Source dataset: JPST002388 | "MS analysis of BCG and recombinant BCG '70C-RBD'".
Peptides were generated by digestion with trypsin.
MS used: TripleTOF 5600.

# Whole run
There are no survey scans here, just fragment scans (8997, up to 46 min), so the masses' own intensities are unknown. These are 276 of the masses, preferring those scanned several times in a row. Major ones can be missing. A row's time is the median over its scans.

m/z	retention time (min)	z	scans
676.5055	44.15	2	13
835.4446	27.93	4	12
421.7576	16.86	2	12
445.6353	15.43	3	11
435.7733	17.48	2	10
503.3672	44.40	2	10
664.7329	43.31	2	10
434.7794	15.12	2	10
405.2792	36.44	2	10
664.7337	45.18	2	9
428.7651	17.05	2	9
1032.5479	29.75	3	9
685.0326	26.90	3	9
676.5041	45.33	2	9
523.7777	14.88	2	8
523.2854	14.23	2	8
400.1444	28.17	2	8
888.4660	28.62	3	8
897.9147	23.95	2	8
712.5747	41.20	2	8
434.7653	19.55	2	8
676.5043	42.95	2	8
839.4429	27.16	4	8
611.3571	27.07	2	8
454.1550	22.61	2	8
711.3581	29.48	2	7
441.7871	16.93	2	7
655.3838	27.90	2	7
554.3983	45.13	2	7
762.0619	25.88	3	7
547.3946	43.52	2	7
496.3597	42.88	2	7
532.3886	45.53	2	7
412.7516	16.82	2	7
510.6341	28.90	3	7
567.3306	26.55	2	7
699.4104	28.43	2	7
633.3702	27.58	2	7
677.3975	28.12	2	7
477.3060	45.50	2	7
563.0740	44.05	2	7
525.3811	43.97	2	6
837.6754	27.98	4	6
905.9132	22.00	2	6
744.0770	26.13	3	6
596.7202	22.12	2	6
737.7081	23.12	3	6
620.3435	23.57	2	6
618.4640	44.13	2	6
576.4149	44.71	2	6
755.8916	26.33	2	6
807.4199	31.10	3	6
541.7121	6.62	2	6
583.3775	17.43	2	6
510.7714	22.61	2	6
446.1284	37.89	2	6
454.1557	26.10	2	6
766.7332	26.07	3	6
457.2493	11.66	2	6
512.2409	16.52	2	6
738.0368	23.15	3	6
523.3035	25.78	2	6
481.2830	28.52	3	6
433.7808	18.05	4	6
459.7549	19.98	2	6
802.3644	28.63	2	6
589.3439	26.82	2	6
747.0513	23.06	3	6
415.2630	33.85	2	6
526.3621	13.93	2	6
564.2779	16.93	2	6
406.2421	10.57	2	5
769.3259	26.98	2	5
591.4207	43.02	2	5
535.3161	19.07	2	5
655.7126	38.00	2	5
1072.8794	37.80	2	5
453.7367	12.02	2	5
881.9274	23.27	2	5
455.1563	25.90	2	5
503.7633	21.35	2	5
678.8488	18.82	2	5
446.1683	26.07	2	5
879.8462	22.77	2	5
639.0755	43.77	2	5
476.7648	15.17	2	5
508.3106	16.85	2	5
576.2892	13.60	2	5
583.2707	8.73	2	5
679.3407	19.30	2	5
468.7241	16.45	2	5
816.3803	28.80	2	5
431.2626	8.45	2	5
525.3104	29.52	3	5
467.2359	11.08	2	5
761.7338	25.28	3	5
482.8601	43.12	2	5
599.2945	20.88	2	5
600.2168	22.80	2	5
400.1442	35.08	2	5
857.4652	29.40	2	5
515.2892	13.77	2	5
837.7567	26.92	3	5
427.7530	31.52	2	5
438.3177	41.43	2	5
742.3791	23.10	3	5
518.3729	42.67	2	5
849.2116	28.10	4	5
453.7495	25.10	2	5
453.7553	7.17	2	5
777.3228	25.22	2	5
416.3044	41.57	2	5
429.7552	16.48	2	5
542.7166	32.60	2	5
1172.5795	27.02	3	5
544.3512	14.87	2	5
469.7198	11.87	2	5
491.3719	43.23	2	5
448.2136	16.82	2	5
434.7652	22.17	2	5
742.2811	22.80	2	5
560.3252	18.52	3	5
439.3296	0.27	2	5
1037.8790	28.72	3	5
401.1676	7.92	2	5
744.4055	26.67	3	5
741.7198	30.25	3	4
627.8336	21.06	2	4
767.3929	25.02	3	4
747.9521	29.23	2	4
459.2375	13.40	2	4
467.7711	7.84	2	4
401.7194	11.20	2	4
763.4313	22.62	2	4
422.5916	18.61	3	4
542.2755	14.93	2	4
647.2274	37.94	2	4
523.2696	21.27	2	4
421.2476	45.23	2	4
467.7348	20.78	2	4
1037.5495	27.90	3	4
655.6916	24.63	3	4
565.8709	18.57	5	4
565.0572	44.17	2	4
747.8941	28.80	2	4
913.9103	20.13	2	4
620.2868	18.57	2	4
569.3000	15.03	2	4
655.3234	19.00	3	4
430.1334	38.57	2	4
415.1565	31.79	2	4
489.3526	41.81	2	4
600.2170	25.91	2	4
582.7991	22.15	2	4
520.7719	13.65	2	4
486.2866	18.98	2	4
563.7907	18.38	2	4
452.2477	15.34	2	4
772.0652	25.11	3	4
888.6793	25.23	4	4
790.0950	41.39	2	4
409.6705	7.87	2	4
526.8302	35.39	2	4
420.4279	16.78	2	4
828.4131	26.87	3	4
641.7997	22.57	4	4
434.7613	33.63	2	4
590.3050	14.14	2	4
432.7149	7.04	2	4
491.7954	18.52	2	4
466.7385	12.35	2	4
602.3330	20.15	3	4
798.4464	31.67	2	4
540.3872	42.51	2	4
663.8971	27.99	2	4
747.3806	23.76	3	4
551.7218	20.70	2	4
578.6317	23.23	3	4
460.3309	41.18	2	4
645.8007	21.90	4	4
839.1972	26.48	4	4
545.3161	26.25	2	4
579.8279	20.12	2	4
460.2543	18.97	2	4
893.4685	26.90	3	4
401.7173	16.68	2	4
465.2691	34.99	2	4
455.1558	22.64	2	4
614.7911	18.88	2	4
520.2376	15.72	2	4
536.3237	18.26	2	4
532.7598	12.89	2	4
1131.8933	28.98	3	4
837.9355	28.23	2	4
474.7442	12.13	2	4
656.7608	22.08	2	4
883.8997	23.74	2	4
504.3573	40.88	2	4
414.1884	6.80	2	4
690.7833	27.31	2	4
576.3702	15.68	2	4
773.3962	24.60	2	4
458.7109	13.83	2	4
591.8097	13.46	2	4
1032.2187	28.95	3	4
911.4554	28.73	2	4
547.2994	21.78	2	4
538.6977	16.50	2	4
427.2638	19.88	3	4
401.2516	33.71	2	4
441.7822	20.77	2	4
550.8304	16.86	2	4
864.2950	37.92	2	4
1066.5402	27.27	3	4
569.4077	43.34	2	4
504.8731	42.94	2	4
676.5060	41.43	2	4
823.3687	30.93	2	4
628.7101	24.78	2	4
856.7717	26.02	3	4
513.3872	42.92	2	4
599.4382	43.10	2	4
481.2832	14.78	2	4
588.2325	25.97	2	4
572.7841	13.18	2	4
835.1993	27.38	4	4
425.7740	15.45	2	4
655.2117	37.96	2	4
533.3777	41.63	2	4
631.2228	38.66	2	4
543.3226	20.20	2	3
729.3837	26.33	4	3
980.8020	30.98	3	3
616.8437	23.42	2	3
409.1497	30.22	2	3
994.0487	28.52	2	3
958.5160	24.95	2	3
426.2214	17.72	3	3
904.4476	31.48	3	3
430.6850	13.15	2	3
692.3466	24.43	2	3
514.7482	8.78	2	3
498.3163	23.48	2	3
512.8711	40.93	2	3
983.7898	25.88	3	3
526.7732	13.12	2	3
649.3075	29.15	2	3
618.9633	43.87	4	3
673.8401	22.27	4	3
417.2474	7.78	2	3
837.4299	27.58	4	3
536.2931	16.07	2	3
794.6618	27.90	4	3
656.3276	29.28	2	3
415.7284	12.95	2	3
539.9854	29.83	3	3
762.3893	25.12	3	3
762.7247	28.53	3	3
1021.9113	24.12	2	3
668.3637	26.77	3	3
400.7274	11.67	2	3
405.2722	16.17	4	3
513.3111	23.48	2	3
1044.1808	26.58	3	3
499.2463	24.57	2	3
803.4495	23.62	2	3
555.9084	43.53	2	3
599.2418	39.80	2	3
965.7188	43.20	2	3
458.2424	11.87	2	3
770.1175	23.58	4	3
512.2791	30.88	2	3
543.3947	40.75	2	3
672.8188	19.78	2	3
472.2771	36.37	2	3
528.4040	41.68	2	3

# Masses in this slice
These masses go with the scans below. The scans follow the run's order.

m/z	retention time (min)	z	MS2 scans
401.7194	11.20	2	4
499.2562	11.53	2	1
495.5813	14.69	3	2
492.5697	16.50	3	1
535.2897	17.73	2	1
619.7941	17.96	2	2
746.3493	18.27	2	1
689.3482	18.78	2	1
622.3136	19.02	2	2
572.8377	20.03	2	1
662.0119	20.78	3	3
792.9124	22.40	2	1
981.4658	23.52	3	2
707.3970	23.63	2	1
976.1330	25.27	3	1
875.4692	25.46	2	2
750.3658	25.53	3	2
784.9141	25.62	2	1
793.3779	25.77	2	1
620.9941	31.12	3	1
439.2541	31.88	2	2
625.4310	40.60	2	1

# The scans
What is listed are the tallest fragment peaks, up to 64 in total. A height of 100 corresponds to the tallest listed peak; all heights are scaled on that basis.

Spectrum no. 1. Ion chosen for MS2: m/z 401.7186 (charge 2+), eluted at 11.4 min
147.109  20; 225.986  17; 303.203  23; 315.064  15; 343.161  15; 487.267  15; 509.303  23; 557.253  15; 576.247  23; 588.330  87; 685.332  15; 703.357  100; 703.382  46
First choice: VDGEVGVK, 0.99
Marked peaks:
147.109  20 [?]; 225.986  17 [?]; 303.203  23 [y3]; 315.064  15 [?]; 343.161  15 [int GEVG]; 487.267  15 [?]; 509.303  23 [?]; 557.253  15 [b6]; 576.247  23 [?]; 588.330  87 [y6]; 685.332  15 [?]; 703.357  100 [y7]; 703.382  46 [?]

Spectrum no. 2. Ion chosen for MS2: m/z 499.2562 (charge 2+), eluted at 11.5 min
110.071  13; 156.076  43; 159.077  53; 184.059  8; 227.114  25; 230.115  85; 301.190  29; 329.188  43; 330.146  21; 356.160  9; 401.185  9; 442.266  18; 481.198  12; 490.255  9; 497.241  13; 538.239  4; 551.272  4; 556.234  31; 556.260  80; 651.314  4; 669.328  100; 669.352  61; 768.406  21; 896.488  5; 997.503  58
First choice: TGAVIGSNAAH, 0.99
Marked peaks:
110.071  13 [imm(H)]; 156.076  43 [y1]; 159.077  53 [b2]; 184.059  8 [?]; 227.114  25 [y2]; 230.115  85 [b3]; 301.190  29 [a4]; 329.188  43 [b4]; 330.146  21 [?]; 356.160  9 [?]; 401.185  9 [?]; 442.266  18 [b5]; 481.198  12 [?]; 490.255  9 [p-H2O++]; 497.241  13 [?]; 538.239  4 [y6-H2O]; 551.272  4 [?]; 556.234  31 [?]; 556.260  80 [?]; 651.314  4 [y7-H2O]; 669.328  100 [y7]; 669.352  61 [?]; 768.406  21 [y8]; 896.488  5 [?]; 997.503  58 [p]

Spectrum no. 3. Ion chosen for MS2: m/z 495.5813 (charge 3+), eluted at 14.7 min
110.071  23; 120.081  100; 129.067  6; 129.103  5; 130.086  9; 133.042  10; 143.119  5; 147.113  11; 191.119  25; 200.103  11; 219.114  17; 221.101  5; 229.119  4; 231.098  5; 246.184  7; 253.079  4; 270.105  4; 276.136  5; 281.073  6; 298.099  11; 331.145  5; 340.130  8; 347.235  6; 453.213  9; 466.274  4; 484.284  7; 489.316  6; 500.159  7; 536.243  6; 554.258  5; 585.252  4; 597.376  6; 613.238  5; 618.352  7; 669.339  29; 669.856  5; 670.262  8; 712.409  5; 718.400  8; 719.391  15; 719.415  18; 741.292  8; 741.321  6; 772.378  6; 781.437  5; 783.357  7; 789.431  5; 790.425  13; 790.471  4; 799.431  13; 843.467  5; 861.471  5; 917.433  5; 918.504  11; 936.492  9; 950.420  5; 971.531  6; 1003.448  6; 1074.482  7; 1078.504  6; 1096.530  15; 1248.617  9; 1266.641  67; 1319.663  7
First choice: FAGIC[Carbamidomethyl]HSDIHTVK, 0.99
Marked peaks:
110.071  23 [imm(H)]; 120.081  100 [imm(F)]; 129.067  6 [int AG]; 129.103  5 [y1-H2O]; 130.086  9 [y1-NH3]; 133.042  10 [?]; 143.119  5 [?]; 147.113  11 [y1]; 191.119  25 [a2]; 200.103  11 [?]; 219.114  17 [b2]; 221.101  5 [?]; 229.119  4 [int DI]; 231.098  5 [?]; 246.184  7 [y2]; 253.079  4 [?]; 270.105  4 [int C[Carbamidomethyl]H-CO]; 276.136  5 [b3]; 281.073  6 [?]; 298.099  11 [int C[Carbamidomethyl]H]; 331.145  5 [int GIC[Carbamidomethyl]]; 340.130  8 [?]; 347.235  6 [y3]; 453.213  9 [int HSDI]; 466.274  4 [y4-H2O]; 484.284  7 [y4]; 489.316  6 [?]; 500.159  7 [int C[Carbamidomethyl]HSD]; 536.243  6 [?]; 554.258  5 [?]; 585.252  4 [?]; 597.376  6 [y5]; 613.238  5 [?]; 618.352  7 [?]; 669.339  29 [y12++]; 669.856  5 [?]; 670.262  8 [?]; 712.409  5 [y6]; 718.400  8 [?]; 719.391  15 [?]; 719.415  18 [?]; 741.292  8 [?]; 741.321  6 [?]; 772.378  6 [?]; 781.437  5 [y7-H2O]; 783.357  7 [?]; 789.431  5 [?]; 790.425  13 [?]; 790.471  4 [?]; 799.431  13 [y7]; 843.467  5 [?]; 861.471  5 [?]; 917.433  5 [?]; 918.504  11 [?]; 936.492  9 [y8]; 950.420  5 [?]; 971.531  6 [?]; 1003.448  6 [?]; 1074.482  7 [?]; 1078.504  6 [y9-H2O]; 1096.530  15 [y9]; 1248.617  9 [y11-H2O]; 1266.641  67 [y11]; 1319.663  7 [y12-H2O]

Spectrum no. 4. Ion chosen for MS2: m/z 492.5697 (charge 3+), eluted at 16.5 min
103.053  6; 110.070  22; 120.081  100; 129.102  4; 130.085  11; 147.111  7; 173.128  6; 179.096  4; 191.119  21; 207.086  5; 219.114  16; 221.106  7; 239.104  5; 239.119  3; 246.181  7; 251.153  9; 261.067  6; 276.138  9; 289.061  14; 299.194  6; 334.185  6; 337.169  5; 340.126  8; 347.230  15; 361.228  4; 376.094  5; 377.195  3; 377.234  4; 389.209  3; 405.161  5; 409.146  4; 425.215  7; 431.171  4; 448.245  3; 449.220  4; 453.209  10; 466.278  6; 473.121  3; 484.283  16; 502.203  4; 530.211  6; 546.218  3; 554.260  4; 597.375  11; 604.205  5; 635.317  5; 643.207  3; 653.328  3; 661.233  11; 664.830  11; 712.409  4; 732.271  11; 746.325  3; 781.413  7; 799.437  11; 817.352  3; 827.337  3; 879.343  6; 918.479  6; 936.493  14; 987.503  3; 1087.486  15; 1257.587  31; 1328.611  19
Compared with scan 3, this peptide measures about 9.03 Da lighter. The peaks in common include scan 3's y1, y2, y3, y4, y5, y6, y7 and y8. Moved by the same mass, divided by the ion's charge: scan 3's y9 to 1087.486, y11 to 1257.587, y12++ to 664.830.
First choice: FAGIC[Trioxidation]HSDIHTVK, 0.90
Marked peaks:
103.053  6 [?]; 110.070  22 [imm(H)]; 120.081  100 [imm(F)]; 129.102  4 [y1-H2O]; 130.085  11 [y1-NH3]; 147.111  7 [y1]; 173.128  6 [?]; 179.096  4 [?]; 191.119  21 [a2]; 207.086  5 [?]; 219.114  16 [b2]; 221.106  7 [?]; 239.104  5 [?]; 239.119  3 [?]; 246.181  7 [y2]; 251.153  9 [int IH]; 261.067  6 [int C[Trioxidation]H-CO]; 276.138  9 [b3]; 289.061  14 [int C[Trioxidation]H]; 299.194  6 [y5++]; 334.185  6 [?]; 337.169  5 [?]; 340.126  8 [int HSD]; 347.230  15 [y3]; 361.228  4 [?]; 376.094  5 [int C[Trioxidation]HS]; 377.195  3 [?]; 377.234  4 [?]; 389.209  3 [?]; 405.161  5 [?]; 409.146  4 [?]; 425.215  7 [?]; 431.171  4 [b8-H2O++]; 448.245  3 [?]; 449.220  4 [?]; 453.209  10 [int HSDI]; 466.278  6 [y4-H2O]; 473.121  3 [?]; 484.283  16 [y4]; 502.203  4 [?]; 530.211  6 [?]; 546.218  3 [?]; 554.260  4 [?]; 597.375  11 [y5]; 604.205  5 [?]; 635.317  5 [?]; 643.207  3 [?]; 653.328  3 [?]; 661.233  11 [?]; 664.830  11 [y12++]; 712.409  4 [y6]; 732.271  11 [?]; 746.325  3 [?]; 781.413  7 [y7-H2O]; 799.437  11 [y7]; 817.352  3 [?]; 827.337  3 [?]; 879.343  6 [b8]; 918.479  6 [y8-H2O]; 936.493  14 [y8]; 987.503  3 [?]; 1087.486  15 [y9]; 1257.587  31 [y11]; 1328.611  19 [y12]

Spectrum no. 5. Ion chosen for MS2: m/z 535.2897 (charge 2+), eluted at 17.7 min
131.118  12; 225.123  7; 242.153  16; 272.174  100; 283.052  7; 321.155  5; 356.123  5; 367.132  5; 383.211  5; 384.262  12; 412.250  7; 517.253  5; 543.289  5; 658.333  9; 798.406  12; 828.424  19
First choice: LQGIDVGDPR, 0.90
Marked peaks:
131.118  12 [?]; 225.123  7 [b2-NH3]; 242.153  16 [b2]; 272.174  100 [y2]; 283.052  7 [?]; 321.155  5 [y6-NH3++]; 356.123  5 [?]; 367.132  5 [?]; 383.211  5 [?]; 384.262  12 [a4]; 412.250  7 [b4]; 517.253  5 [?]; 543.289  5 [y5]; 658.333  9 [y6]; 798.406  12 [b8]; 828.424  19 [y8]

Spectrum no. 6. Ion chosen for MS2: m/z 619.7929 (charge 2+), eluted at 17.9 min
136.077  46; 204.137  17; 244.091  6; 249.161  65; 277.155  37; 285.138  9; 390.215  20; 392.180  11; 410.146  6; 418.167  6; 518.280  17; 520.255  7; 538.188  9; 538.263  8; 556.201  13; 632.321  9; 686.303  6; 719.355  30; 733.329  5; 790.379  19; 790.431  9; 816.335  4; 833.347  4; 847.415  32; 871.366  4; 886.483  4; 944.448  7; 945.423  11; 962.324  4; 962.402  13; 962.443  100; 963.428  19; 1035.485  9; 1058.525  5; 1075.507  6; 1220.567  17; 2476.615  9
First choice: YLDGASNGAWGK, 0.99
Marked peaks:
136.077  46 [imm(Y)]; 204.137  17 [y2]; 244.091  6 [?]; 249.161  65 [a2]; 277.155  37 [b2]; 285.138  9 [?]; 390.215  20 [y3]; 392.180  11 [b3]; 410.146  6 [?]; 418.167  6 [?]; 518.280  17 [y5]; 520.255  7 [?]; 538.188  9 [?]; 538.263  8 [y11++]; 556.201  13 [?]; 632.321  9 [y6]; 686.303  6 [?]; 719.355  30 [y7]; 733.329  5 [?]; 790.379  19 [y8]; 790.431  9 [?]; 816.335  4 [?]; 833.347  4 [?]; 847.415  32 [y9]; 871.366  4 [?]; 886.483  4 [?]; 944.448  7 [?]; 945.423  11 [y10-NH3]; 962.324  4 [?]; 962.402  13 [?]; 962.443  100 [y10]; 963.428  19 [?]; 1035.485  9 [?]; 1058.525  5 [?]; 1075.507  6 [y11]; 1220.567  17 [?]; 2476.615  9 [?]

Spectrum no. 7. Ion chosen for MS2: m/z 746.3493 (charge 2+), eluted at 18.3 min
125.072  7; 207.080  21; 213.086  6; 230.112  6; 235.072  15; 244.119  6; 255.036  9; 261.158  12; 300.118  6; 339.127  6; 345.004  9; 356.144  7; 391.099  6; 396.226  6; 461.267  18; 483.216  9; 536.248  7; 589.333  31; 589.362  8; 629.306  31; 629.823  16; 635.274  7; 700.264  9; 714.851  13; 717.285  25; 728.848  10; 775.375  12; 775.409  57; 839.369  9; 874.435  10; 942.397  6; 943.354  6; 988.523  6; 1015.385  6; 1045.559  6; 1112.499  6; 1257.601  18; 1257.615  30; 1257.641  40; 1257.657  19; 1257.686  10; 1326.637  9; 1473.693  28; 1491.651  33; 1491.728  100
First choice: M[Oxidation]SPDGNVWGATVNK, 0.99
Marked peaks:
125.072  7 [?]; 207.080  21 [a2]; 213.086  6 [?]; 230.112  6 [int GAT]; 235.072  15 [b2]; 244.119  6 [?]; 255.036  9 [?]; 261.158  12 [y2]; 300.118  6 [int SPD]; 339.127  6 [?]; 345.004  9 [?]; 356.144  7 [?]; 391.099  6 [?]; 396.226  6 [?]; 461.267  18 [y4]; 483.216  9 [int PDGNV]; 536.248  7 [?]; 589.333  31 [y6]; 589.362  8 [?]; 629.306  31 [y12++]; 629.823  16 [?]; 635.274  7 [?]; 700.264  9 [b7-NH3]; 714.851  13 [?]; 717.285  25 [b7]; 728.848  10 [?]; 775.375  12 [?]; 775.409  57 [y7]; 839.369  9 [b8-CH4SO]; 874.435  10 [?]; 942.397  6 [?]; 943.354  6 [b9-NH3]; 988.523  6 [y9]; 1015.385  6 [?]; 1045.559  6 [y10]; 1112.499  6 [?]; 1257.601  18 [?]; 1257.615  30 [y12]; 1257.641  40 [?]; 1257.657  19 [?]; 1257.686  10 [?]; 1326.637  9 [y13-H2O]; 1473.693  28 [?]; 1491.651  33 [?]; 1491.728  100 [?]

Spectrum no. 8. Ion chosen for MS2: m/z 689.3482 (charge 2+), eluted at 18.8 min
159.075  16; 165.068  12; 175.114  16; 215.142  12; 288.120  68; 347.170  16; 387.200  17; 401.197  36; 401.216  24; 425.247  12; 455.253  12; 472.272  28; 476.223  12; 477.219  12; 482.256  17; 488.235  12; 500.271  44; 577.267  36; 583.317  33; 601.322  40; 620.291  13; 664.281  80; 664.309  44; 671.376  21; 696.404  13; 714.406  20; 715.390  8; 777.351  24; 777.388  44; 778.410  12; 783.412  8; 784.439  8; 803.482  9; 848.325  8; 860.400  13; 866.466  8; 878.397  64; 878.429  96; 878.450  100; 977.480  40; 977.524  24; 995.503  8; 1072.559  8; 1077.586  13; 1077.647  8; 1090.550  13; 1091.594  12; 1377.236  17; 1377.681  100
First choice: SAELVTISTEGDR, 0.99
Marked peaks:
159.075  16 [b2]; 165.068  12 [?]; 175.114  16 [?]; 215.142  12 [int TI]; 288.120  68 [b3]; 347.170  16 [y3]; 387.200  17 [?]; 401.197  36 [b4]; 401.216  24 [?]; 425.247  12 [?]; 455.253  12 [?]; 472.272  28 [?]; 476.223  12 [?]; 477.219  12 [?]; 482.256  17 [b5-H2O]; 488.235  12 [?]; 500.271  44 [b5]; 577.267  36 [y5]; 583.317  33 [b6-H2O]; 601.322  40 [b6]; 620.291  13 [?]; 664.281  80 [y6]; 664.309  44 [?]; 671.376  21 [?]; 696.404  13 [b7-H2O]; 714.406  20 [b7]; 715.390  8 [?]; 777.351  24 [?]; 777.388  44 [y7]; 778.410  12 [?]; 783.412  8 [b8-H2O]; 784.439  8 [?]; 803.482  9 [?]; 848.325  8 [?]; 860.400  13 [y8-H2O]; 866.466  8 [?]; 878.397  64 [?]; 878.429  96 [y8]; 878.450  100 [?]; 977.480  40 [y9]; 977.524  24 [?]; 995.503  8 [?]; 1072.559  8 [y10-H2O]; 1077.586  13 [?]; 1077.647  8 [?]; 1090.550  13 [?]; 1091.594  12 [?]; 1377.236  17 [?]; 1377.681  100 [?]

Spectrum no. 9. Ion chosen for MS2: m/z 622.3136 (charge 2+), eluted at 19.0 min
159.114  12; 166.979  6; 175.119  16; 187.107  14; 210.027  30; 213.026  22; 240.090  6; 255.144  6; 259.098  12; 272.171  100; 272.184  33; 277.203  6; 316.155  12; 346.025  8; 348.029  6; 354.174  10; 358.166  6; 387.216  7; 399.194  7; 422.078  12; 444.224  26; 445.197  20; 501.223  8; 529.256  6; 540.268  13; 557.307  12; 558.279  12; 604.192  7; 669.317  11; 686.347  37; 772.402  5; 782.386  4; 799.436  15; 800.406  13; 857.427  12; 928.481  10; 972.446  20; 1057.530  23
First choice: SVEEIEIGDPR, 0.99
Marked peaks:
159.114  12 [a2]; 166.979  6 [?]; 175.119  16 [y1]; 187.107  14 [b2]; 210.027  30 [?]; 213.026  22 [?]; 240.090  6 [?]; 255.144  6 [y2-NH3]; 259.098  12 [?]; 272.171  100 [y2]; 272.184  33 [?]; 277.203  6 [?]; 316.155  12 [b3]; 346.025  8 [?]; 348.029  6 [?]; 354.174  10 [?]; 358.166  6 [?]; 387.216  7 [?]; 399.194  7 [?]; 422.078  12 [?]; 444.224  26 [y4]; 445.197  20 [b4]; 501.223  8 [int EEIE]; 529.256  6 [y9++]; 540.268  13 [b5-H2O]; 557.307  12 [y5]; 558.279  12 [b5]; 604.192  7 [?]; 669.317  11 [b6-H2O]; 686.347  37 [y6]; 772.402  5 [?]; 782.386  4 [b7-H2O]; 799.436  15 [y7]; 800.406  13 [b7]; 857.427  12 [b8]; 928.481  10 [y8]; 972.446  20 [b9]; 1057.530  23 [y9]

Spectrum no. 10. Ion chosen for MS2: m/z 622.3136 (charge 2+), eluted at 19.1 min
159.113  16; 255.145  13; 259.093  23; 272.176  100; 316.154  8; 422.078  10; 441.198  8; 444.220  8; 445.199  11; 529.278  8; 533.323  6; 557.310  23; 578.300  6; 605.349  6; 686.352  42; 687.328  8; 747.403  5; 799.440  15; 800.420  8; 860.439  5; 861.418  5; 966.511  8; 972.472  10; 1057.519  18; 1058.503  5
The same precursor as scan 9 and at about the same time. Shared peaks include scan 9's b4, b7, y2, y4, y5, y6, y7 and y9.
First choice: SVEEIEIGDPR, 0.99
Marked peaks:
159.113  16 [a2]; 255.145  13 [y2-NH3]; 259.093  23 [int EE]; 272.176  100 [y2]; 316.154  8 [b3]; 422.078  10 [?]; 441.198  8 [?]; 444.220  8 [y4]; 445.199  11 [b4]; 529.278  8 [?]; 533.323  6 [?]; 557.310  23 [y5]; 578.300  6 [?]; 605.349  6 [?]; 686.352  42 [y6]; 687.328  8 [b6]; 747.403  5 [?]; 799.440  15 [y7]; 800.420  8 [b7]; 860.439  5 [?]; 861.418  5 [?]; 966.511  8 [?]; 972.472  10 [b9]; 1057.519  18 [y9]; 1058.503  5 [?]

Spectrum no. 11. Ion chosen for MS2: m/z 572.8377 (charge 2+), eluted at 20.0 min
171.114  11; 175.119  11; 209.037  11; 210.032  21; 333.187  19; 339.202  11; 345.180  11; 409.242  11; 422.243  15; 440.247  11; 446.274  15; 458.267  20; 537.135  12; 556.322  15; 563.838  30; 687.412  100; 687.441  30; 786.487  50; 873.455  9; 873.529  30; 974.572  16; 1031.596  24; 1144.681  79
First choice: LGTSVIQLSAR, 0.99
Marked peaks:
171.114  11 [b2]; 175.119  11 [y1]; 209.037  11 [?]; 210.032  21 [?]; 333.187  19 [y3]; 339.202  11 [?]; 345.180  11 [int GTSV]; 409.242  11 [?]; 422.243  15 [?]; 440.247  11 [b5-H2O]; 446.274  15 [y4]; 458.267  20 [b5]; 537.135  12 [?]; 556.322  15 [y5-H2O]; 563.838  30 [p-H2O++]; 687.412  100 [y6]; 687.441  30 [?]; 786.487  50 [y7]; 873.455  9 [?]; 873.529  30 [y8]; 974.572  16 [y9]; 1031.596  24 [y10]; 1144.681  79 [p]

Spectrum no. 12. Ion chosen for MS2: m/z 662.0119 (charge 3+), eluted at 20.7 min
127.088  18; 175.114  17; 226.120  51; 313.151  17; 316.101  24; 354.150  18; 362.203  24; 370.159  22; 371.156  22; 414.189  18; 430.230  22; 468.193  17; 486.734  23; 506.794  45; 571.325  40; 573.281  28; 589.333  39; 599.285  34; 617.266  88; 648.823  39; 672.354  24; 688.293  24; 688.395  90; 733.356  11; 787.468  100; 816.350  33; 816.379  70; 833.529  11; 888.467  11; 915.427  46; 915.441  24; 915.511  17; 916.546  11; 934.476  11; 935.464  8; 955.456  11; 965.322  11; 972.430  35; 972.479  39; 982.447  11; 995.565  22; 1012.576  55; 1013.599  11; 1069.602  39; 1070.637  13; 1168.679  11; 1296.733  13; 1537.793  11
First choice: DPSAM[Oxidation]VAQVGPQVVNINTK, 0.98
Marked peaks:
127.088  18 [?]; 175.114  17 [?]; 226.120  51 [int PQ]; 313.151  17 [?]; 316.101  24 [?]; 354.150  18 [?]; 362.203  24 [y3]; 370.159  22 [?]; 371.156  22 [b4]; 414.189  18 [?]; 430.230  22 [?]; 468.193  17 [?]; 486.734  23 [?]; 506.794  45 [y9++]; 571.325  40 [y5-H2O]; 573.281  28 [?]; 589.333  39 [y5]; 599.285  34 [?]; 617.266  88 [b6]; 648.823  39 [?]; 672.354  24 [?]; 688.293  24 [b7]; 688.395  90 [y6]; 733.356  11 [?]; 787.468  100 [y7]; 816.350  33 [b8]; 816.379  70 [?]; 833.529  11 [?]; 888.467  11 [?]; 915.427  46 [b9]; 915.441  24 [?]; 915.511  17 [y8]; 916.546  11 [?]; 934.476  11 [?]; 935.464  8 [?]; 955.456  11 [?]; 965.322  11 [?]; 972.430  35 [b10]; 972.479  39 [?]; 982.447  11 [?]; 995.565  22 [y9-NH3]; 1012.576  55 [y9]; 1013.599  11 [?]; 1069.602  39 [y10]; 1070.637  13 [?]; 1168.679  11 [y11]; 1296.733  13 [y12]; 1537.793  11 [?]

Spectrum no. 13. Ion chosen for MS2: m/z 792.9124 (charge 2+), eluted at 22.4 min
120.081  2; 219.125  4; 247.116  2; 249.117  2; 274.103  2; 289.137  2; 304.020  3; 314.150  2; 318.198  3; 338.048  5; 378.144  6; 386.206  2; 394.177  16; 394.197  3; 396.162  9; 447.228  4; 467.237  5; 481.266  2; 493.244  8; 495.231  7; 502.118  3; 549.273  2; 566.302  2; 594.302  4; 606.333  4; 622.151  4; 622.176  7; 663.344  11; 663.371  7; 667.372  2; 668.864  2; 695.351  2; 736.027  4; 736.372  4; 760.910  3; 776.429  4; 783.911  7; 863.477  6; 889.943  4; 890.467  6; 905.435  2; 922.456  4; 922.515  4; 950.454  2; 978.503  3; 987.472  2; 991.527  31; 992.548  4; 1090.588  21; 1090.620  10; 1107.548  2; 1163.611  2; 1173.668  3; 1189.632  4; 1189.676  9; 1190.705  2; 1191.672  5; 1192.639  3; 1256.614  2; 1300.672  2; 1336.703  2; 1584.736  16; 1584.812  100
First choice: FTM[Oxidation]VVTNIGLVSC[Carbamidomethyl]K, 0.99
Marked peaks:
120.081  2 [imm(F)]; 219.125  4 [?]; 247.116  2 [?]; 249.117  2 [?]; 274.103  2 [?]; 289.137  2 [?]; 304.020  3 [?]; 314.150  2 [?]; 318.198  3 [?]; 338.048  5 [?]; 378.144  6 [b3-H2O]; 386.206  2 [int TNIG]; 394.177  16 [y3]; 394.197  3 [?]; 396.162  9 [b3]; 447.228  4 [int TM[Oxidation]VV]; 467.237  5 [a4]; 481.266  2 [?]; 493.244  8 [y4]; 495.231  7 [b4]; 502.118  3 [?]; 549.273  2 [?]; 566.302  2 [a5]; 594.302  4 [b5]; 606.333  4 [y5]; 622.151  4 [?]; 622.176  7 [?]; 663.344  11 [y6]; 663.371  7 [?]; 667.372  2 [?]; 668.864  2 [y12++]; 695.351  2 [b6]; 736.027  4 [?]; 736.372  4 [?]; 760.910  3 [p-CH4SO++]; 776.429  4 [y7]; 783.911  7 [p-H2O++]; 863.477  6 [?]; 889.943  4 [?]; 890.467  6 [y8]; 905.435  2 [b8-NH3]; 922.456  4 [b8]; 922.515  4 [?]; 950.454  2 [?]; 978.503  3 [?]; 987.472  2 [?]; 991.527  31 [y9]; 992.548  4 [?]; 1090.588  21 [y10]; 1090.620  10 [?]; 1107.548  2 [?]; 1163.611  2 [?]; 1173.668  3 [?]; 1189.632  4 [?]; 1189.676  9 [y11]; 1190.705  2 [?]; 1191.672  5 [?]; 1192.639  3 [?]; 1256.614  2 [?]; 1300.672  2 [?]; 1336.703  2 [y12]; 1584.736  16 [?]; 1584.812  100 [p]

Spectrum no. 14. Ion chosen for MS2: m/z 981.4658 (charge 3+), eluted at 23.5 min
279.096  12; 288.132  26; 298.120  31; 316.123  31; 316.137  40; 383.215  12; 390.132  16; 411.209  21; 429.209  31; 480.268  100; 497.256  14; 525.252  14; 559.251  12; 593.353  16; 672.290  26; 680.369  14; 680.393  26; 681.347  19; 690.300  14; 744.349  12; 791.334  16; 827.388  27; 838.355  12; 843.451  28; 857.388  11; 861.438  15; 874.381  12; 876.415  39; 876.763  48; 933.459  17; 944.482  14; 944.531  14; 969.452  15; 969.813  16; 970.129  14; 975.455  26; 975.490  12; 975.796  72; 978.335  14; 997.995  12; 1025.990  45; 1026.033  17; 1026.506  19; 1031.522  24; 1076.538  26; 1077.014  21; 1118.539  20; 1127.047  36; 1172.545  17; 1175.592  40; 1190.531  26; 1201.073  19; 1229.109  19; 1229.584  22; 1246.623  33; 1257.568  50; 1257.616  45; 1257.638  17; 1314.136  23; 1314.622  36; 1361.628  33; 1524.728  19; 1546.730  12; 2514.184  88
First choice: EWLGGM[Oxidation]TTGQIVEYDAGSSTYSLPAHR, 0.99
Marked peaks:
279.096  12 [int YD]; 288.132  26 [a2]; 298.120  31 [b2-H2O]; 316.123  31 [?]; 316.137  40 [?]; 383.215  12 [y3]; 390.132  16 [?]; 411.209  21 [b3-H2O]; 429.209  31 [b3]; 480.268  100 [y4]; 497.256  14 [?]; 525.252  14 [b5-H2O]; 559.251  12 [?]; 593.353  16 [y5]; 672.290  26 [b6-H2O]; 680.369  14 [?]; 680.393  26 [y6]; 681.347  19 [?]; 690.300  14 [b6]; 744.349  12 [?]; 791.334  16 [b7]; 827.388  27 [y15++]; 838.355  12 [?]; 843.451  28 [y7]; 857.388  11 [?]; 861.438  15 [?]; 874.381  12 [b8-H2O]; 876.415  39 [y25+++]; 876.763  48 [?]; 933.459  17 [y17++]; 944.482  14 [y8]; 944.531  14 [?]; 969.452  15 [?]; 969.813  16 [?]; 970.129  14 [?]; 975.455  26 [p-H2O+++]; 975.490  12 [?]; 975.796  72 [p-NH3+++]; 978.335  14 [?]; 997.995  12 [?]; 1025.990  45 [y19++]; 1026.033  17 [?]; 1026.506  19 [?]; 1031.522  24 [y9]; 1076.538  26 [y20++]; 1077.014  21 [?]; 1118.539  20 [y10]; 1127.047  36 [y21++]; 1172.545  17 [b11-H2O]; 1175.592  40 [y11]; 1190.531  26 [b11]; 1201.073  19 [?]; 1229.109  19 [?]; 1229.584  22 [y12-NH3]; 1246.623  33 [y12]; 1257.568  50 [y24++]; 1257.616  45 [?]; 1257.638  17 [?]; 1314.136  23 [y25++]; 1314.622  36 [?]; 1361.628  33 [y13]; 1524.728  19 [y14]; 1546.730  12 [?]; 2514.184  88 [y24]

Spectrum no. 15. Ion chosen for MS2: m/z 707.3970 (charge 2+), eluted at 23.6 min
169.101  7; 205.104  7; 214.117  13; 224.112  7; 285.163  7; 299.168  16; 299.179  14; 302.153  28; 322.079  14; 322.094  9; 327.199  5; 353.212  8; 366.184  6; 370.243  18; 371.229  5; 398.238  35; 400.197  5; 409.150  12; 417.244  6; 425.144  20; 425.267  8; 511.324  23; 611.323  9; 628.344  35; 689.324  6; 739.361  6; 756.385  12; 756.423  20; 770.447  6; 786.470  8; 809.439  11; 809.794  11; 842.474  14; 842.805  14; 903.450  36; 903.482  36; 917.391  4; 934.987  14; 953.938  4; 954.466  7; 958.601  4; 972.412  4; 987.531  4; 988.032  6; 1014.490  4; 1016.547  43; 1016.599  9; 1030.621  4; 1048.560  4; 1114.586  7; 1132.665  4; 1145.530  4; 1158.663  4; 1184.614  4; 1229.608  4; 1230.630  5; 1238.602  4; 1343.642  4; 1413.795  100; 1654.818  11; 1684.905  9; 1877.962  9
First choice: LANVIFQPIQDR, 0.90
Marked peaks:
169.101  7 [?]; 205.104  7 [?]; 214.117  13 [?]; 224.112  7 [?]; 285.163  7 [?]; 299.168  16 [b3]; 299.179  14 [?]; 302.153  28 [?]; 322.079  14 [?]; 322.094  9 [?]; 327.199  5 [int NVI]; 353.212  8 [?]; 366.184  6 [?]; 370.243  18 [a4]; 371.229  5 [?]; 398.238  35 [b4]; 400.197  5 [y3-H2O]; 409.150  12 [?]; 417.244  6 [?]; 425.144  20 [?]; 425.267  8 [?]; 511.324  23 [b5]; 611.323  9 [y5-NH3]; 628.344  35 [y5]; 689.324  6 [?]; 739.361  6 [y6-NH3]; 756.385  12 [y6]; 756.423  20 [?]; 770.447  6 [?]; 786.470  8 [?]; 809.439  11 [?]; 809.794  11 [?]; 842.474  14 [?]; 842.805  14 [?]; 903.450  36 [?]; 903.482  36 [y7]; 917.391  4 [?]; 934.987  14 [?]; 953.938  4 [?]; 954.466  7 [?]; 958.601  4 [?]; 972.412  4 [?]; 987.531  4 [?]; 988.032  6 [?]; 1014.490  4 [?]; 1016.547  43 [y8]; 1016.599  9 [?]; 1030.621  4 [?]; 1048.560  4 [?]; 1114.586  7 [?]; 1132.665  4 [?]; 1145.530  4 [?]; 1158.663  4 [?]; 1184.614  4 [?]; 1229.608  4 [?]; 1230.630  5 [?]; 1238.602  4 [?]; 1343.642  4 [?]; 1413.795  100 [?]; 1654.818  11 [?]; 1684.905  9 [?]; 1877.962  9 [?]

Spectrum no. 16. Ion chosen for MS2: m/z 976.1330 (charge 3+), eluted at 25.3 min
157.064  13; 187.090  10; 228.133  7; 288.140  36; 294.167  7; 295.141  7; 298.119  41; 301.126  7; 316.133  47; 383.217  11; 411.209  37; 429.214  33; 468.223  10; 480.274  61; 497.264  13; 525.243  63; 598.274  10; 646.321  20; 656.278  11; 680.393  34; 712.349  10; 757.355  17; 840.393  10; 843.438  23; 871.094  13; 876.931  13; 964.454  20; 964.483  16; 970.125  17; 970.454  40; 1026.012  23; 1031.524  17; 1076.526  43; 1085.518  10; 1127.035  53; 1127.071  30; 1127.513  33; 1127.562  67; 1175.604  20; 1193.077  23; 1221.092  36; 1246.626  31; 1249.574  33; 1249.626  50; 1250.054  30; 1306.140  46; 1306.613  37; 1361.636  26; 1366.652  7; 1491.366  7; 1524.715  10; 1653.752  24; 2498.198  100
Against scan 14, the neutral mass is about 16.00 Da lighter. The peaks in common include scan 14's y9, y11, y12, y13, y14, y19++, y20++ and y21++. Moved by the same mass, divided by the ion's charge: scan 14's y24 to 2498.198, y24++ to 1249.574, y25++ to 1306.140, y25+++ to 871.094.
First choice: EWLGGMTTGQIVEYDAGSSTYSLPAHR, 0.99
Marked peaks:
157.064  13 [?]; 187.090  10 [?]; 228.133  7 [?]; 288.140  36 [a2]; 294.167  7 [y2-H2O]; 295.141  7 [?]; 298.119  41 [b2-H2O]; 301.126  7 [?]; 316.133  47 [b2]; 383.217  11 [y3]; 411.209  37 [b3-H2O]; 429.214  33 [b3]; 468.223  10 [b4-H2O]; 480.274  61 [y4]; 497.264  13 [?]; 525.243  63 [b5-H2O]; 598.274  10 [?]; 646.321  20 [?]; 656.278  11 [b6-H2O]; 680.393  34 [y6]; 712.349  10 [?]; 757.355  17 [?]; 840.393  10 [?]; 843.438  23 [y7]; 871.094  13 [y25+++]; 876.931  13 [y16++]; 964.454  20 [?]; 964.483  16 [?]; 970.125  17 [p-H2O+++]; 970.454  40 [p-NH3+++]; 1026.012  23 [y19++]; 1031.524  17 [y9]; 1076.526  43 [y20++]; 1085.518  10 [?]; 1127.035  53 [y21++]; 1127.071  30 [?]; 1127.513  33 [?]; 1127.562  67 [?]; 1175.604  20 [y11]; 1193.077  23 [?]; 1221.092  36 [y23++]; 1246.626  31 [y12]; 1249.574  33 [y24++]; 1249.626  50 [?]; 1250.054  30 [?]; 1306.140  46 [y25++]; 1306.613  37 [?]; 1361.636  26 [y13]; 1366.652  7 [?]; 1491.366  7 [?]; 1524.715  10 [y14]; 1653.752  24 [y15]; 2498.198  100 [y24]

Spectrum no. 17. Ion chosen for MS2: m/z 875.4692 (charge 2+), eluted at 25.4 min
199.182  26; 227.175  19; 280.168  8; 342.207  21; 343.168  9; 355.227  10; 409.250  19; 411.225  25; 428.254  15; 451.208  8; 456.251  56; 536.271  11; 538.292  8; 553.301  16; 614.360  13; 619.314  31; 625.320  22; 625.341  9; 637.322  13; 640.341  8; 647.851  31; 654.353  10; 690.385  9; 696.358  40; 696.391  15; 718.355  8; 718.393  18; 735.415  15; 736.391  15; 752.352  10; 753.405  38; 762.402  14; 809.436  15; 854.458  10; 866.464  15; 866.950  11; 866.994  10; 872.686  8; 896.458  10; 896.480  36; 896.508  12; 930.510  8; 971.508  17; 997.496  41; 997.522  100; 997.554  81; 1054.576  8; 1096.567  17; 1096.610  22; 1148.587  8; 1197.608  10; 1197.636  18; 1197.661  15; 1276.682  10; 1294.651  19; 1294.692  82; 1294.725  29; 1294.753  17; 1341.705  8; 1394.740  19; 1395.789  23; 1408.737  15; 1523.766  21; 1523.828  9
First choice: LLDNPTVTSIASEYVK, 0.99
Marked peaks:
199.182  26 [a2]; 227.175  19 [b2]; 280.168  8 [?]; 342.207  21 [b3]; 343.168  9 [?]; 355.227  10 [?]; 409.250  19 [y3]; 411.225  25 [?]; 428.254  15 [a4]; 451.208  8 [?]; 456.251  56 [b4]; 536.271  11 [b5-NH3]; 538.292  8 [y4]; 553.301  16 [b5]; 614.360  13 [?]; 619.314  31 [?]; 625.320  22 [y5]; 625.341  9 [?]; 637.322  13 [b6-NH3]; 640.341  8 [?]; 647.851  31 [y12++]; 654.353  10 [b6]; 690.385  9 [?]; 696.358  40 [y6]; 696.391  15 [?]; 718.355  8 [?]; 718.393  18 [?]; 735.415  15 [b7-H2O]; 736.391  15 [b7-NH3]; 752.352  10 [?]; 753.405  38 [b7]; 762.402  14 [?]; 809.436  15 [y7]; 854.458  10 [b8]; 866.464  15 [p-H2O++]; 866.950  11 [p-NH3++]; 866.994  10 [?]; 872.686  8 [?]; 896.458  10 [?]; 896.480  36 [y8]; 896.508  12 [?]; 930.510  8 [?]; 971.508  17 [?]; 997.496  41 [?]; 997.522  100 [y9]; 997.554  81 [?]; 1054.576  8 [b10]; 1096.567  17 [y10]; 1096.610  22 [?]; 1148.587  8 [?]; 1197.608  10 [?]; 1197.636  18 [y11]; 1197.661  15 [?]; 1276.682  10 [y12-H2O]; 1294.651  19 [?]; 1294.692  82 [y12]; 1294.725  29 [?]; 1294.753  17 [?]; 1341.705  8 [b13]; 1394.740  19 [?]; 1395.789  23 [?]; 1408.737  15 [y13]; 1523.766  21 [y14]; 1523.828  9 [?]

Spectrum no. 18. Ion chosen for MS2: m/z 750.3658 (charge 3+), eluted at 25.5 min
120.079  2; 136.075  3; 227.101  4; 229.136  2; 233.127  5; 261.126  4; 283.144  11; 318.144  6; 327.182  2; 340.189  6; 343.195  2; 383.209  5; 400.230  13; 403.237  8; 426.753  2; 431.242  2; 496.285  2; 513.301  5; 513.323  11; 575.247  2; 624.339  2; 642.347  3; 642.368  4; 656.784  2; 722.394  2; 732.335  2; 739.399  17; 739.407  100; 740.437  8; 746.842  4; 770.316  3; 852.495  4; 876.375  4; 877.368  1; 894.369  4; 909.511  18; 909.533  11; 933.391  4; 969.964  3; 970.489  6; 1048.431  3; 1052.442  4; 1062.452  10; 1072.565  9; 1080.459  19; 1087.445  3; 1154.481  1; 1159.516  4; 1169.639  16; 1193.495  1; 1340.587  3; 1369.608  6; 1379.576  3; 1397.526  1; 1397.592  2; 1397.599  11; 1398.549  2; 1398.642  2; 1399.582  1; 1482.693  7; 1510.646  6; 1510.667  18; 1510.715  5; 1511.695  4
First choice: FYGSSHAGSWPYGLPELPGAR, 0.99
Marked peaks:
120.079  2 [imm(F)]; 136.075  3 [imm(Y)]; 227.101  4 [int PE]; 229.136  2 [?]; 233.127  5 [?]; 261.126  4 [?]; 283.144  11 [a2]; 318.144  6 [int PYG]; 327.182  2 [?]; 340.189  6 [int LPE]; 343.195  2 [?]; 383.209  5 [y4-NH3]; 400.230  13 [y4]; 403.237  8 [?]; 426.753  2 [y8++]; 431.242  2 [?]; 496.285  2 [y5-NH3]; 513.301  5 [?]; 513.323  11 [y5]; 575.247  2 [?]; 624.339  2 [y6-H2O]; 642.347  3 [y6]; 642.368  4 [?]; 656.784  2 [?]; 722.394  2 [y7-NH3]; 732.335  2 [?]; 739.399  17 [?]; 739.407  100 [y7]; 740.437  8 [?]; 746.842  4 [b14-H2O++]; 770.316  3 [?]; 852.495  4 [y8]; 876.375  4 [b9-H2O]; 877.368  1 [?]; 894.369  4 [b9]; 909.511  18 [y9]; 909.533  11 [?]; 933.391  4 [?]; 969.964  3 [y19++]; 970.489  6 [?]; 1048.431  3 [?]; 1052.442  4 [?]; 1062.452  10 [b10-H2O]; 1072.565  9 [y10]; 1080.459  19 [b10]; 1087.445  3 [?]; 1154.481  1 [?]; 1159.516  4 [b11-H2O]; 1169.639  16 [y11]; 1193.495  1 [?]; 1340.587  3 [b12]; 1369.608  6 [?]; 1379.576  3 [b13-H2O]; 1397.526  1 [?]; 1397.592  2 [b13]; 1397.599  11 [?]; 1398.549  2 [?]; 1398.642  2 [?]; 1399.582  1 [?]; 1482.693  7 [?]; 1510.646  6 [?]; 1510.667  18 [b14]; 1510.715  5 [?]; 1511.695  4 [?]

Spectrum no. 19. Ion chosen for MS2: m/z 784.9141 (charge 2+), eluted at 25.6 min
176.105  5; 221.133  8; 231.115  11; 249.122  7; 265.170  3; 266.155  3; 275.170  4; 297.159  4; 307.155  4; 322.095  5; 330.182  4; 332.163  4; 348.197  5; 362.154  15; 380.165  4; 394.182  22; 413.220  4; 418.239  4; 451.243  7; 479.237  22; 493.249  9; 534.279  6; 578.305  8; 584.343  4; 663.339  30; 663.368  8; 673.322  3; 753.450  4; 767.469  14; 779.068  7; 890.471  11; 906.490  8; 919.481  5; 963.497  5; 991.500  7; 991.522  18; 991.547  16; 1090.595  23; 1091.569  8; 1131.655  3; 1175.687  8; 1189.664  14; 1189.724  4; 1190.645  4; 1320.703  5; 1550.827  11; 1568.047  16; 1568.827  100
Compared with scan 13, the neutral mass is about 16.00 Da lighter. The peaks in common include scan 13's y3, y4, y6, y8, y9, y10 and y11. Moved by the same mass: that scan's b3 to 380.165, b4 to 479.237, b5 to 578.305, y12 to 1320.703.
First choice: FTMVVTNIGLVSC[Carbamidomethyl]K, 0.99
Marked peaks:
176.105  5 [?]; 221.133  8 [a2]; 231.115  11 [b2-H2O]; 249.122  7 [b2]; 265.170  3 [?]; 266.155  3 [?]; 275.170  4 [?]; 297.159  4 [?]; 307.155  4 [?]; 322.095  5 [?]; 330.182  4 [?]; 332.163  4 [int TMV]; 348.197  5 [?]; 362.154  15 [b3-H2O]; 380.165  4 [b3]; 394.182  22 [y3]; 413.220  4 [?]; 418.239  4 [?]; 451.243  7 [?]; 479.237  22 [b4]; 493.249  9 [y4]; 534.279  6 [?]; 578.305  8 [b5]; 584.343  4 [?]; 663.339  30 [y6]; 663.368  8 [?]; 673.322  3 [?]; 753.450  4 [?]; 767.469  14 [?]; 779.068  7 [?]; 890.471  11 [y8]; 906.490  8 [b8]; 919.481  5 [?]; 963.497  5 [b9]; 991.500  7 [?]; 991.522  18 [y9]; 991.547  16 [?]; 1090.595  23 [y10]; 1091.569  8 [?]; 1131.655  3 [?]; 1175.687  8 [?]; 1189.664  14 [y11]; 1189.724  4 [?]; 1190.645  4 [?]; 1320.703  5 [y12]; 1550.827  11 [?]; 1568.047  16 [?]; 1568.827  100 [p]

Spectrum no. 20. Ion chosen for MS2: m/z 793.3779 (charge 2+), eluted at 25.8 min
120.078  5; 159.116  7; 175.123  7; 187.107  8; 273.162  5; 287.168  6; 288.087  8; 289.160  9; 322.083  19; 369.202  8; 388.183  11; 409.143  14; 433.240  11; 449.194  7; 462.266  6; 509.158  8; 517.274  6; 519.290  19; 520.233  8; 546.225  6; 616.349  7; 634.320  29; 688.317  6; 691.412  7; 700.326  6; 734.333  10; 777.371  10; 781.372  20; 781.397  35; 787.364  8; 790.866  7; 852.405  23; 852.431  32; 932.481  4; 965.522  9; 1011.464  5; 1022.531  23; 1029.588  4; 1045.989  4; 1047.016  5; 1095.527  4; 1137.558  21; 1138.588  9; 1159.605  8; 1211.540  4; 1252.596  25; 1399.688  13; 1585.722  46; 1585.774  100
First choice: SVFDDGLAFDGSSIR, 0.99
Marked peaks:
120.078  5 [imm(F)]; 159.116  7 [?]; 175.123  7 [?]; 187.107  8 [b2]; 273.162  5 [?]; 287.168  6 [?]; 288.087  8 [?]; 289.160  9 [?]; 322.083  19 [?]; 369.202  8 [?]; 388.183  11 [?]; 409.143  14 [?]; 433.240  11 [?]; 449.194  7 [b4]; 462.266  6 [y4]; 509.158  8 [?]; 517.274  6 [?]; 519.290  19 [y5]; 520.233  8 [?]; 546.225  6 [b5-H2O]; 616.349  7 [?]; 634.320  29 [y6]; 688.317  6 [?]; 691.412  7 [?]; 700.326  6 [y13++]; 734.333  10 [b7]; 777.371  10 [?]; 781.372  20 [y7]; 781.397  35 [?]; 787.364  8 [b8-H2O]; 790.866  7 [?]; 852.405  23 [?]; 852.431  32 [y8]; 932.481  4 [?]; 965.522  9 [y9]; 1011.464  5 [?]; 1022.531  23 [y10]; 1029.588  4 [?]; 1045.989  4 [?]; 1047.016  5 [?]; 1095.527  4 [?]; 1137.558  21 [y11]; 1138.588  9 [?]; 1159.605  8 [?]; 1211.540  4 [b12]; 1252.596  25 [y12]; 1399.688  13 [?]; 1585.722  46 [?]; 1585.774  100 [?]

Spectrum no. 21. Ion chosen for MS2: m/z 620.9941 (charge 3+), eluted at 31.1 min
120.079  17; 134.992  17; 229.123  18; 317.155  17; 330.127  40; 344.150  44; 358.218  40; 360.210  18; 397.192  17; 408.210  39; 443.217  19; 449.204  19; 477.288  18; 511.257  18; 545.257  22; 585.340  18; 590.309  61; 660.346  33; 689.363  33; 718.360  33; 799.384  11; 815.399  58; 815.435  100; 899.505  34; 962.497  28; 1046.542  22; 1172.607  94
First choice: LDDVVFPLFPQGGGFPR, 0.99
Marked peaks:
120.079  17 [imm(F)]; 134.992  17 [?]; 229.123  18 [b2]; 317.155  17 [?]; 330.127  40 [?]; 344.150  44 [b3]; 358.218  40 [int FPL]; 360.210  18 [?]; 397.192  17 [?]; 408.210  39 [y8++]; 443.217  19 [b4]; 449.204  19 [?]; 477.288  18 [?]; 511.257  18 [?]; 545.257  22 [?]; 585.340  18 [?]; 590.309  61 [y6]; 660.346  33 [y12++]; 689.363  33 [b6]; 718.360  33 [y7]; 799.384  11 [?]; 815.399  58 [?]; 815.435  100 [y8]; 899.505  34 [b8]; 962.497  28 [y9]; 1046.542  22 [b9]; 1172.607  94 [y11]

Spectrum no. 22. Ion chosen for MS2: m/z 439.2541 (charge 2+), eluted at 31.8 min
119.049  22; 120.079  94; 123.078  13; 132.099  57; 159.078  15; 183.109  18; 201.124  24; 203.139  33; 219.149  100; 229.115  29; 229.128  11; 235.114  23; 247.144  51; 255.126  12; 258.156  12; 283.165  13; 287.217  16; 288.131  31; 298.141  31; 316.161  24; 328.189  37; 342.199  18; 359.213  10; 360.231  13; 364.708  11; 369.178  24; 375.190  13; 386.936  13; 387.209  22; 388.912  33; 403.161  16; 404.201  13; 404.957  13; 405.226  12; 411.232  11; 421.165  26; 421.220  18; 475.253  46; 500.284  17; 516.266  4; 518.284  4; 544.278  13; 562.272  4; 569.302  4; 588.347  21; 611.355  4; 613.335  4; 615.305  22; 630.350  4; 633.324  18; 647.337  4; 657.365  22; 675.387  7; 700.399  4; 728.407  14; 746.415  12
First choice: FVIDISAL, 0.98
Marked peaks:
119.049  22 [?]; 120.079  94 [imm(F)]; 123.078  13 [?]; 132.099  57 [?]; 159.078  15 [?]; 183.109  18 [?]; 201.124  24 [?]; 203.139  33 [y2]; 219.149  100 [a2]; 229.115  29 [?]; 229.128  11 [?]; 235.114  23 [?]; 247.144  51 [b2]; 255.126  12 [?]; 258.156  12 [?]; 283.165  13 [?]; 287.217  16 [?]; 288.131  31 [?]; 298.141  31 [?]; 316.161  24 [?]; 328.189  37 [int VID]; 342.199  18 [?]; 359.213  10 [?]; 360.231  13 [b3]; 364.708  11 [?]; 369.178  24 [?]; 375.190  13 [?]; 386.936  13 [?]; 387.209  22 [?]; 388.912  33 [?]; 403.161  16 [?]; 404.201  13 [?]; 404.957  13 [?]; 405.226  12 [?]; 411.232  11 [?]; 421.165  26 [?]; 421.220  18 [?]; 475.253  46 [b4]; 500.284  17 [?]; 516.266  4 [?]; 518.284  4 [y5]; 544.278  13 [?]; 562.272  4 [?]; 569.302  4 [?]; 588.347  21 [b5]; 611.355  4 [?]; 613.335  4 [?]; 615.305  22 [?]; 630.350  4 [?]; 633.324  18 [?]; 647.337  4 [?]; 657.365  22 [b6-H2O]; 675.387  7 [?]; 700.399  4 [?]; 728.407  14 [b7-H2O]; 746.415  12 [b7]

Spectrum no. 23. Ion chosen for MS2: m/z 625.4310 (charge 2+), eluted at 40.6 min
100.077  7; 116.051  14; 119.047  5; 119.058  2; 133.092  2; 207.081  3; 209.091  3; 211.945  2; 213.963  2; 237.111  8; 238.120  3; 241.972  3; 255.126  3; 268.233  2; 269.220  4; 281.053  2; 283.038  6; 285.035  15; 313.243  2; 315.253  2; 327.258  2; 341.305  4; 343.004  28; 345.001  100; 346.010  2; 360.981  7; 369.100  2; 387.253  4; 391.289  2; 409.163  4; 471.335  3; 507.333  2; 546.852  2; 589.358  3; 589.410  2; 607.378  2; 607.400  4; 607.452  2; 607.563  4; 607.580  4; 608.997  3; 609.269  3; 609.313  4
First choice: no reliable match

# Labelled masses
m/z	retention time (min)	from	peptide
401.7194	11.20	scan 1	VDGEVGVK
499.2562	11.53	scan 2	TGAVIGSNAAH
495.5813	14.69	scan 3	FAGIC[Carbamidomethyl]HSDIHTVK
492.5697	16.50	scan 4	FAGIC[Trioxidation]HSDIHTVK
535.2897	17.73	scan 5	LQGIDVGDPR
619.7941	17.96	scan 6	YLDGASNGAWGK
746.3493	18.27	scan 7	M[Oxidation]SPDGNVWGATVNK
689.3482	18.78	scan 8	SAELVTISTEGDR
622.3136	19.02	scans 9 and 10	SVEEIEIGDPR
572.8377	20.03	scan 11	LGTSVIQLSAR
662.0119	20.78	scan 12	DPSAM[Oxidation]VAQVGPQVVNINTK
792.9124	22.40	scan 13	FTM[Oxidation]VVTNIGLVSC[Carbamidomethyl]K
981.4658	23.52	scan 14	EWLGGM[Oxidation]TTGQIVEYDAGSSTYSLPAHR
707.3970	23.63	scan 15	LANVIFQPIQDR
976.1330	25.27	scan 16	EWLGGMTTGQIVEYDAGSSTYSLPAHR
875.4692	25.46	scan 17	LLDNPTVTSIASEYVK
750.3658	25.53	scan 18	FYGSSHAGSWPYGLPELPGAR
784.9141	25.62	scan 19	FTMVVTNIGLVSC[Carbamidomethyl]K
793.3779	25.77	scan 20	SVFDDGLAFDGSSIR
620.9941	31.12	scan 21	LDDVVFPLFPQGGGFPR
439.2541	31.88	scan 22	FVIDISAL
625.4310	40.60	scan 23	no label